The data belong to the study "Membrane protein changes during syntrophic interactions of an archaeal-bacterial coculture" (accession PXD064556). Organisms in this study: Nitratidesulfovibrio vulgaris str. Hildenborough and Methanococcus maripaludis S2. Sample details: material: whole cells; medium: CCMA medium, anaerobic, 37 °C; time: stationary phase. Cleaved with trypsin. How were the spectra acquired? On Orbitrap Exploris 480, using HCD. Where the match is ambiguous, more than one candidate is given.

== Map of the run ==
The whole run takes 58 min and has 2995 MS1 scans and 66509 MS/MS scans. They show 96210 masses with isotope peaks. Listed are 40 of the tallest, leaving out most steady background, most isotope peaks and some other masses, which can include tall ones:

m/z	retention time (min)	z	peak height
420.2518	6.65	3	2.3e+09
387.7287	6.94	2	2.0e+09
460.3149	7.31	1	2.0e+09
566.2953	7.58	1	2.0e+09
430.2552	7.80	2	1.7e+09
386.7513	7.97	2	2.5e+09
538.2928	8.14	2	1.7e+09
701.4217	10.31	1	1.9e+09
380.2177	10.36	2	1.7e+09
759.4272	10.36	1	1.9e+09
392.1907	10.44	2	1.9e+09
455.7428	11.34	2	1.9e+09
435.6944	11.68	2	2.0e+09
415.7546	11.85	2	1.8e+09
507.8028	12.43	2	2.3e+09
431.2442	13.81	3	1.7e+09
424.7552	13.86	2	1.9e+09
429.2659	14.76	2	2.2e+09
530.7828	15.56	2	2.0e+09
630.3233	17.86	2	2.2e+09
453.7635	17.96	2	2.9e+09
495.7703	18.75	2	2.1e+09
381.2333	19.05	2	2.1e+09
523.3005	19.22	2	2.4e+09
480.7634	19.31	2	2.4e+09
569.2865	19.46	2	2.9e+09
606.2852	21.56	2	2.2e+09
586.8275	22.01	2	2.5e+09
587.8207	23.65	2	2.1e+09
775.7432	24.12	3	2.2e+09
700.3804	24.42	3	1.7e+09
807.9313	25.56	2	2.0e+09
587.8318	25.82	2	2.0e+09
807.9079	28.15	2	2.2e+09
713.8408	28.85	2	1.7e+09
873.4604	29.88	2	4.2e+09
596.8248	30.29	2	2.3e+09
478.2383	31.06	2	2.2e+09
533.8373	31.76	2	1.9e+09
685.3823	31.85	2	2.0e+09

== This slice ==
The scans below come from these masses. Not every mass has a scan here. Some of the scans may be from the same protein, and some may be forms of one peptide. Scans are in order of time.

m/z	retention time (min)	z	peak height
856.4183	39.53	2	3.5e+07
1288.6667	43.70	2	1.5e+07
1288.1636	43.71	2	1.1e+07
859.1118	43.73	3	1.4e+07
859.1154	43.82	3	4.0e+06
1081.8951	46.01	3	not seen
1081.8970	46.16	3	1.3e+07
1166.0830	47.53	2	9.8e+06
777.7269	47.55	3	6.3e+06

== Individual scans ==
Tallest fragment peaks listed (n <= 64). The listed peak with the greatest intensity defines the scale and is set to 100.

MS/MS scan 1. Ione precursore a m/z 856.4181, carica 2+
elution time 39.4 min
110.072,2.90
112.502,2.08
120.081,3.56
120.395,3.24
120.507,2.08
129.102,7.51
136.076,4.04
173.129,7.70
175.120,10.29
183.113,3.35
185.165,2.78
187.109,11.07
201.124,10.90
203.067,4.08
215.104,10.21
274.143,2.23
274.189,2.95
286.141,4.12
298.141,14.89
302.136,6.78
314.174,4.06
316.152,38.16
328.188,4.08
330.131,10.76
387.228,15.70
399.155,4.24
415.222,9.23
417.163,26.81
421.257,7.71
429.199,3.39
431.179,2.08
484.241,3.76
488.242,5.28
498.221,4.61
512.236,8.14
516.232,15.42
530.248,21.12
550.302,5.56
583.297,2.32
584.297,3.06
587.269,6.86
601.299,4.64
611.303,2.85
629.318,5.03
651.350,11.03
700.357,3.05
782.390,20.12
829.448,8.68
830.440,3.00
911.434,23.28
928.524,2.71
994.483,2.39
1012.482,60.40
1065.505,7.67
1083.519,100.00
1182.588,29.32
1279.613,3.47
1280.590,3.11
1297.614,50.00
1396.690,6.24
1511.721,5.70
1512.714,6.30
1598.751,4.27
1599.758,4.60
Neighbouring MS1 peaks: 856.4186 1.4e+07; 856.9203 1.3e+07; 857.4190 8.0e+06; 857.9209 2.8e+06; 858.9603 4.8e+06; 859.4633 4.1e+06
Matches:
1) ISDVDVATEMTEFVR | firm
Source protein: Flagellin (DVU_1441, Q72C43, Nitratidesulfovibrio vulgaris)
Explained peaks: y1 = 175.120 | y2 = 274.189 | y3 = 421.257 | y4 = 550.302 | y5 = 651.350 | y6 = 782.390 | y7 = 911.434 | y8 = 1012.482 | y9 = 1083.519 | y10 = 1182.588 | y11 = 1297.614 | y12 = 1396.690 | y13 = 1511.721 | y14 = 1598.751 | b2 = 201.124 | b3 = 316.152 | b4 = 415.222 | b5 = 530.248 | b6 = 629.318 | b7 = 700.357 | y9-H2O = 1065.505 | y11-H2O = 1279.613 | y11-NH3 = 1280.590 | b2-H2O = 183.113 | b3-H2O = 298.141 | b5-H2O = 512.236 | b6-H2O = 611.303 | a2 = 173.129 | a4 = 387.228 | DV-CO internal = 187.109 | SD internal = 203.067 | DV internal = 215.104 | DVA internal = 286.141 | SDV internal = 302.136 | VDV internal = 314.174 | DVD internal = 330.131 | SDVD internal = 417.163 | DVDV internal = 429.199 | imm. F = 120.081 | y13 isotope = 1512.714 | y14 isotope = 1599.758

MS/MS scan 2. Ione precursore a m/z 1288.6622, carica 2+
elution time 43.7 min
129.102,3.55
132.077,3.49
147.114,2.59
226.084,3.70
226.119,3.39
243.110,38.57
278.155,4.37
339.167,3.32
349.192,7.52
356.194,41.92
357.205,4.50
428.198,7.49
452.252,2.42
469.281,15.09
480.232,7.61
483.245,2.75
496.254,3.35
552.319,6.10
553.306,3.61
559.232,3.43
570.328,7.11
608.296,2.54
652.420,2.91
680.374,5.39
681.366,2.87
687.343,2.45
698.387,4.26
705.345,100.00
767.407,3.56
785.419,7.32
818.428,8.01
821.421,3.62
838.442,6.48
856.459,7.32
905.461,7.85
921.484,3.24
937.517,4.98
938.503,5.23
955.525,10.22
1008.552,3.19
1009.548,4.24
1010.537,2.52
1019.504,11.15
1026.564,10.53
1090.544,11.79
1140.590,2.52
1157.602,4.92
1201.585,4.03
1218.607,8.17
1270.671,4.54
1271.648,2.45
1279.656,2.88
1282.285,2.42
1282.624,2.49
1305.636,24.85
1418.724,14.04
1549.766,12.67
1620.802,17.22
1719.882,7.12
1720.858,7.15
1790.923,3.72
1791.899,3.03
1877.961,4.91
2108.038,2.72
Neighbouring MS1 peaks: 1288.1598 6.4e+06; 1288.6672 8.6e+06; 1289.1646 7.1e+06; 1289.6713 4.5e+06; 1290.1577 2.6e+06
Matches:
1) NQILTQSAVAMLSQANSLPQMAMK isolated at M+1 | firm
Source protein: Flagellin (DVU_1441, Q72C43, Nitratidesulfovibrio vulgaris)
Explained peaks: y1 = 147.114 | y2 = 278.155 | y3 = 349.192 | y4 = 480.232 | y5 = 608.296 | y6 = 705.345 | y7 = 818.428 | y8 = 905.461 | y9 = 1019.504 | y10 = 1090.544 | y11 = 1218.607 | y12 = 1305.636 | y13 = 1418.724 | y14 = 1549.766 | y15 = 1620.802 | y16 = 1719.882 | y17 = 1790.923 | b2 = 243.110 | b3 = 356.194 | b4 = 469.281 | b5 = 570.328 | b6 = 698.387 | b7 = 785.419 | b8 = 856.459 | b9 = 955.525 | b10 = 1026.564 | b11 = 1157.602 | y1-H2O = 129.102 | y11-NH3 = 1201.585 | b2-NH3 = 226.084 | b3-NH3 = 339.167 | b4-NH3 = 452.252 | b5-H2O = 552.319 | b5-NH3 = 553.306 | b6-H2O = 680.374 | b6-NH3 = 681.366 | b7-H2O = 767.407 | b8-H2O = 838.442 | b9-H2O = 937.517 | b9-NH3 = 938.503 | b10-H2O = 1008.552 | b10-NH3 = 1009.548 | b11-NH3 = 1140.590 | prec-NH3++ = 1279.656 | PQ internal = 226.119 | PQMA internal = 428.198

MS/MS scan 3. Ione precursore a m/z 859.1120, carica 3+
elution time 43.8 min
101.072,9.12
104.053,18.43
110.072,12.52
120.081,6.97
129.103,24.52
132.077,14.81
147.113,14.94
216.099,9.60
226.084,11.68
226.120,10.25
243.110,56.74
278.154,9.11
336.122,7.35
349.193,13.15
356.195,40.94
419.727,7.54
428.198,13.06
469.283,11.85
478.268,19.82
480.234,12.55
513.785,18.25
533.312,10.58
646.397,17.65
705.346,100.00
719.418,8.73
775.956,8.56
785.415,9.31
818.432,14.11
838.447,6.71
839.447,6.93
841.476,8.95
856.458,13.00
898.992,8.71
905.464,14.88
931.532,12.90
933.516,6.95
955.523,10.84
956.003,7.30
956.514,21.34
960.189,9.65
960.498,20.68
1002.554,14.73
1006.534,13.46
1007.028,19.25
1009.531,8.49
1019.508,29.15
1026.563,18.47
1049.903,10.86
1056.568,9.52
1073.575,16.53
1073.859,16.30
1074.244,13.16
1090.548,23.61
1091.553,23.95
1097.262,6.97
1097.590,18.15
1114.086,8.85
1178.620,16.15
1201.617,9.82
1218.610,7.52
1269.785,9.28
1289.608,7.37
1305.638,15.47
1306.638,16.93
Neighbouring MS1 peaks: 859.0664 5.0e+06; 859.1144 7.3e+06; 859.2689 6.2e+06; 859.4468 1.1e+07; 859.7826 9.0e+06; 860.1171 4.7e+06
Matches:
1) NQILTQSAVAMLSQANSLPQMAMK | firm
Source protein: Flagellin (DVU_1441, Q72C43, Nitratidesulfovibrio vulgaris)
Explained peaks: y1 = 147.113 | y2 = 278.154 | y3 = 349.193 | y4 = 480.234 | y6 = 705.346 | y7 = 818.432 | y8 = 905.464 | y9 = 1019.508 | y10 = 1090.548 | y11 = 1218.610 | y12 = 1305.638 | b2 = 243.110 | b3 = 356.195 | b4 = 469.283 | b7 = 785.415 | b8 = 856.458 | b9 = 955.523 | b10 = 1026.563 | y1-H2O = 129.103 | b2-NH3 = 226.084 | b8-H2O = 838.447 | b10-NH3 = 1009.531 | QS internal = 216.099 | PQ internal = 226.120 | PQMA internal = 428.198 | imm. Q = 101.072 | imm. M = 104.053 | b8-H2O isotope = 839.447 | y10 isotope = 1091.553 | y12 isotope = 1306.638

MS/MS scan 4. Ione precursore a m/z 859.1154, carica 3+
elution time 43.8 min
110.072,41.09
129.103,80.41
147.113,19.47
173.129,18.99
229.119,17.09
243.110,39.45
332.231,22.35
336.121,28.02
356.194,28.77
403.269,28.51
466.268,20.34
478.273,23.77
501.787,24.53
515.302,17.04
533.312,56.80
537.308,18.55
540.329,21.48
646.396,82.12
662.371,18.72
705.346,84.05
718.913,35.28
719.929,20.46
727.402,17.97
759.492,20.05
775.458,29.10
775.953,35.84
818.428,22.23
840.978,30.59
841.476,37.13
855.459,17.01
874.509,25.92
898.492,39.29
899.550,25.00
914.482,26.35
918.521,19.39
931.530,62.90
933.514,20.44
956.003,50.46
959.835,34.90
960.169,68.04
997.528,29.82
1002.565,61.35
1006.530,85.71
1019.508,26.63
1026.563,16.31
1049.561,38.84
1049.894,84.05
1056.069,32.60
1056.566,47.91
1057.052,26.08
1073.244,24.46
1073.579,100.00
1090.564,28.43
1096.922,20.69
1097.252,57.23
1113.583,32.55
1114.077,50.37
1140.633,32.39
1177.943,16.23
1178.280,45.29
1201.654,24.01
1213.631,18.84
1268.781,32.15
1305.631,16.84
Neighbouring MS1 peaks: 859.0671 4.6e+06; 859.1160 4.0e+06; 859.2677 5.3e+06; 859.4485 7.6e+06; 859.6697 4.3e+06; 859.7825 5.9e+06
Same precursor as scan 3 and at about the same time. Shared peaks include that scan's b2, b3, b10, y1, y6, y7, y9 and y12.
Matches:
1) NQILTQSAVAMLSQANSLPQMAMK | good
Source protein: Flagellin (DVU_1441, Q72C43, Nitratidesulfovibrio vulgaris)
Explained peaks: y1 = 147.113 | y6 = 705.346 | y7 = 818.428 | y9 = 1019.508 | y12 = 1305.631 | b2 = 243.110 | b3 = 356.194 | b10 = 1026.563 | y1-H2O = 129.103

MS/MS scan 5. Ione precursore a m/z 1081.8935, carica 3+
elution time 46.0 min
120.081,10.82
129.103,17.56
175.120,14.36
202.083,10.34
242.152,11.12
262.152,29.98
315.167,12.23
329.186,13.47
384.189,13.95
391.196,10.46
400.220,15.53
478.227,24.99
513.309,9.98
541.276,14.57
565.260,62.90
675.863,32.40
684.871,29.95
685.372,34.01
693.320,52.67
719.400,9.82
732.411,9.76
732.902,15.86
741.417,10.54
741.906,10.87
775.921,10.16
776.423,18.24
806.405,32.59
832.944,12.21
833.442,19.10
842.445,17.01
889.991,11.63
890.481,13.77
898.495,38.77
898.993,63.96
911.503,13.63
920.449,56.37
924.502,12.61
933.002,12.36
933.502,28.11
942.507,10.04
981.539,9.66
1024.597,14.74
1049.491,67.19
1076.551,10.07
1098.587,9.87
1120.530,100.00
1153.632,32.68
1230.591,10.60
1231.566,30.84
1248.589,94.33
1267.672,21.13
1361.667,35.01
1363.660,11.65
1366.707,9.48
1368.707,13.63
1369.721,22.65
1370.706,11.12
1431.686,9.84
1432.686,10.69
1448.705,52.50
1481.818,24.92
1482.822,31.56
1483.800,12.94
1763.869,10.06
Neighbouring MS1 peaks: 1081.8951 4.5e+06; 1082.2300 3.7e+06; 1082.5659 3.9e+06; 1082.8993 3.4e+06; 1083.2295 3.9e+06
Matches:
1) ASLGALQNRLENTISNLSIQAENLQSSESR | firm
Source protein: Flagellin (DVU_1441, Q72C43, Nitratidesulfovibrio vulgaris)
Explained peaks: y1 = 175.120 | y2 = 262.152 | y3 = 391.196 | y4 = 478.227 | y5 = 565.260 | y6 = 693.320 | y7 = 806.405 | y8 = 920.449 | y9 = 1049.491 | y10 = 1120.530 | y11 = 1248.589 | y12 = 1361.667 | y13 = 1448.705 | b4 = 329.186 | b5 = 400.220 | b6 = 513.309 | b9 = 911.503 | b10 = 1024.597 | b11 = 1153.632 | b12 = 1267.672 | b13++ = 684.871 | b14 = 1481.818 | b14++ = 741.417 | b17++ = 898.495 | y11-H2O = 1230.591 | y11-NH3 = 1231.566 | y13-NH3 = 1431.686 | b13-H2O++ = 675.863 | b14-H2O++ = 732.411 | b14-NH3++ = 732.902 | b15-H2O++ = 775.921 | b15-NH3++ = 776.423 | b16-H2O++ = 832.944 | b16-NH3++ = 833.442 | b17-NH3++ = 889.991 | b18-H2O++ = 933.002 | b18-NH3++ = 933.502 | SN internal = 202.083 | LQ internal = 242.152 | ISN internal = 315.167 | b13++ isotope = 685.372 | b17++ isotope = 898.993 | y13-NH3 isotope = 1432.686 | b14 isotope = 1482.822

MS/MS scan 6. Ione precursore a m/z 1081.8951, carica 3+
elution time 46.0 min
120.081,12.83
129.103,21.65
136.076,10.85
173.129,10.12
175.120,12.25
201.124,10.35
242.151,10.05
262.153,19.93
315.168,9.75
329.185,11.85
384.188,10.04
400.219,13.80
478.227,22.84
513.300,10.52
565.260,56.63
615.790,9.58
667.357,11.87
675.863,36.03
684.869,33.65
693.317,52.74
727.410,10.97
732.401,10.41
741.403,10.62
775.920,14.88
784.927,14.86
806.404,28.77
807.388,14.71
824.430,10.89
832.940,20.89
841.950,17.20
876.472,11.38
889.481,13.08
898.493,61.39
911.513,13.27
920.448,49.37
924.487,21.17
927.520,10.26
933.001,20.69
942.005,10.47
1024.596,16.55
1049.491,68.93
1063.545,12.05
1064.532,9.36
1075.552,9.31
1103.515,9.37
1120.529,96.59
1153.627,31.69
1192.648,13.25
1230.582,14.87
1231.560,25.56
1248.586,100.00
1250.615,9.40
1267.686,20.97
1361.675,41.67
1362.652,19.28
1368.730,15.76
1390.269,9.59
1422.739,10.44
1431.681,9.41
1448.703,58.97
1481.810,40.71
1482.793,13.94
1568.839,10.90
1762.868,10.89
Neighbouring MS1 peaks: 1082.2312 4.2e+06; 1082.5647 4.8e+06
The same precursor as scan 5 and at about the same time. Shared peaks include that scan's y6, y7, y8, y9, y10, y11, y12 and y13.
Matches:
1) ASLGALQNRLENTISNLSIQAENLQSSESR | firm
Source protein: Flagellin (DVU_1441, Q72C43, Nitratidesulfovibrio vulgaris)
Explained peaks: y1 = 175.120 | y2 = 262.153 | y4 = 478.227 | y5 = 565.260 | y6 = 693.317 | y7 = 806.404 | y8 = 920.448 | y9 = 1049.491 | y10 = 1120.529 | y11 = 1248.586 | y12 = 1361.675 | y13 = 1448.703 | y16 = 1762.868 | y25++ = 1422.739 | b4 = 329.185 | b5 = 400.219 | b6 = 513.300 | b9 = 911.513 | b10 = 1024.596 | b11 = 1153.627 | b12 = 1267.686 | b13 = 1368.730 | b13++ = 684.869 | b14 = 1481.810 | b14++ = 741.403 | b15 = 1568.839 | b15++ = 784.927 | b16++ = 841.950 | b17++ = 898.493 | b18++ = 942.005 | y10-NH3 = 1103.515 | y11-H2O = 1230.582 | y11-NH3 = 1231.560 | y11-H2O++ = 615.790 | y13-NH3 = 1431.681 | b13-H2O++ = 675.863 | b14-H2O++ = 732.401 | b15-H2O++ = 775.920 | b16-H2O++ = 832.940 | b17-H2O++ = 889.481 | b18-H2O++ = 933.001 | SL-CO internal = 173.129 | SL internal = 201.124 | LQ internal = 242.151 | ISN internal = 315.168

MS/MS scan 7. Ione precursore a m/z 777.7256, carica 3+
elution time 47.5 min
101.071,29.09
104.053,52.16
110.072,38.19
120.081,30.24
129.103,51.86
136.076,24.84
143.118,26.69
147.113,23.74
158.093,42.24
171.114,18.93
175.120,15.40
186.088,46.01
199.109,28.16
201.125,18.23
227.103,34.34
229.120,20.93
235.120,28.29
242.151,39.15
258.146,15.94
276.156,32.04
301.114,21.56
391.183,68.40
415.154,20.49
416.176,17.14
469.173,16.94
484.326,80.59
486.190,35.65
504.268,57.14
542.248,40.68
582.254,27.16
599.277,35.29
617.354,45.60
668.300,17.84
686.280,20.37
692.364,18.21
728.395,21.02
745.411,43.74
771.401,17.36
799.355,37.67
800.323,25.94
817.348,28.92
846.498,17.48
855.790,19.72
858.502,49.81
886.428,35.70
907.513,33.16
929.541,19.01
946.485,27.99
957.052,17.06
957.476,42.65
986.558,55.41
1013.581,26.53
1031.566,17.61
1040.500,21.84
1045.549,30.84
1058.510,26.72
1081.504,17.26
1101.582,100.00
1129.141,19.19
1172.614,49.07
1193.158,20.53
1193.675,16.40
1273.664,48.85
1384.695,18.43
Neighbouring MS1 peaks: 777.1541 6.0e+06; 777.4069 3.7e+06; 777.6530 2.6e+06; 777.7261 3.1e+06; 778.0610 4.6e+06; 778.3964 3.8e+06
Matches:
1) NANDAISMIQTADGALQIIDEK | firm
Source protein: Flagellin (DVU_1441, Q72C43, Nitratidesulfovibrio vulgaris)
Explained peaks: y1 = 147.113 | y2 = 276.156 | y3 = 391.183 | y4 = 504.268 | y5 = 617.354 | y6 = 745.411 | y7 = 858.502 | y8 = 929.541 | y9 = 986.558 | y10 = 1101.582 | y11 = 1172.614 | y12 = 1273.664 | b2 = 186.088 | b4 = 415.154 | b5 = 486.190 | b6 = 599.277 | b8 = 817.348 | b10 = 1058.510 | y1-H2O = 129.103 | y2-H2O = 258.146 | y6-NH3 = 728.395 | y13-NH3 = 1384.695 | y13-H2O++ = 692.364 | b5-NH3 = 469.173 | b6-NH3 = 582.254 | b7-H2O = 668.300 | b8-H2O = 799.355 | b8-NH3 = 800.323 | b10-H2O = 1040.500 | a2 = 158.093 | IS internal = 201.125 | ID internal = 229.120 | IQ internal = 242.151 | AND internal = 301.114 | QTAD internal = 416.176 | imm. Q = 101.071 | imm. M = 104.053
Likely interfering peptide: EGLRVTDDATMDVVEMVLVGKVNKEIVNQMNLAGAK/5 at m/z 778.21, with b7 = 771.401 | b8 = 886.428 | y9 = 946.485 | y10 = 1045.549

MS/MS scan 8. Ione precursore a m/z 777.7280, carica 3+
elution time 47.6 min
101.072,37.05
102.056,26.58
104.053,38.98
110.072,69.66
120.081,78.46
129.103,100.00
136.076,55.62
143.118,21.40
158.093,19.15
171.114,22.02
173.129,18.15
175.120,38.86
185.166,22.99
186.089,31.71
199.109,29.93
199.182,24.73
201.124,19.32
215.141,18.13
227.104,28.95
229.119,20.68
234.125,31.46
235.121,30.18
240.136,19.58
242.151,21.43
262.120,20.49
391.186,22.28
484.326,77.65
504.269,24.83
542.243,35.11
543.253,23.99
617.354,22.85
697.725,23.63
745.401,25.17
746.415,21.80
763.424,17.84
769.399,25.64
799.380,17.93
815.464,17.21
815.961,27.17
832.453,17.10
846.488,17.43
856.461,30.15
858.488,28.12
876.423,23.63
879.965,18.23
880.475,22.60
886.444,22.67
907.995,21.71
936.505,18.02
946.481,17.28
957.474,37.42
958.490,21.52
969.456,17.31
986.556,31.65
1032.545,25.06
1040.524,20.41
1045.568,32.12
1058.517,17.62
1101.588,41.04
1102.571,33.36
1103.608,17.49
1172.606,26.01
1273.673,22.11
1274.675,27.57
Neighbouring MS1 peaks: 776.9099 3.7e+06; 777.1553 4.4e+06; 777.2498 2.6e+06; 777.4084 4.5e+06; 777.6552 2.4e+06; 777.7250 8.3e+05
Same precursor as scan 7 and at about the same time. Recurring here: scan 7's y3, y4, y5, y7, y9, y10, y11 and y12.
Matches:
1) NANDAISMIQTADGALQIIDEK | good
Source protein: Flagellin (DVU_1441, Q72C43, Nitratidesulfovibrio vulgaris)
Explained peaks: y3 = 391.186 | y4 = 504.269 | y5 = 617.354 | y7 = 858.488 | y9 = 986.556 | y10 = 1101.588 | y11 = 1172.606 | y12 = 1273.673 | b2 = 186.089 | y1-H2O = 129.103 | a2 = 158.093 | imm. Q = 101.072 | imm. E = 102.056 | imm. M = 104.053 | y12 isotope = 1274.675

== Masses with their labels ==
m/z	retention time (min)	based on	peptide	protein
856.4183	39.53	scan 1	ISDVDVATEMTEFVR	Flagellin (Q72C43)
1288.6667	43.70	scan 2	NQILTQSAVAMLSQANSLPQMAMK isolated at M+1	Flagellin (Q72C43)
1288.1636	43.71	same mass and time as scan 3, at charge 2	NQILTQSAVAMLSQANSLPQMAMK	Flagellin (Q72C43)
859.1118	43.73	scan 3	NQILTQSAVAMLSQANSLPQMAMK	Flagellin (Q72C43)
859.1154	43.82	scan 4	NQILTQSAVAMLSQANSLPQMAMK	Flagellin (Q72C43)
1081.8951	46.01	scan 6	ASLGALQNRLENTISNLSIQAENLQSSESR	Flagellin (Q72C43)
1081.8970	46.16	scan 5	ASLGALQNRLENTISNLSIQAENLQSSESR	Flagellin (Q72C43)
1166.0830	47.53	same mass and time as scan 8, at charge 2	NANDAISMIQTADGALQIIDEK	Flagellin (Q72C43)
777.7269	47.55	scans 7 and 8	NANDAISMIQTADGALQIIDEK	Flagellin (Q72C43)

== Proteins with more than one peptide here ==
- Scans 1, 2, 3, 4, 5, 6, 7 and 8: 4 peptides of Flagellin (DVU_1441, Q72C43, Nitratidesulfovibrio vulgaris). These scans cover residues 67-88 and 226-294 of its 298 residues.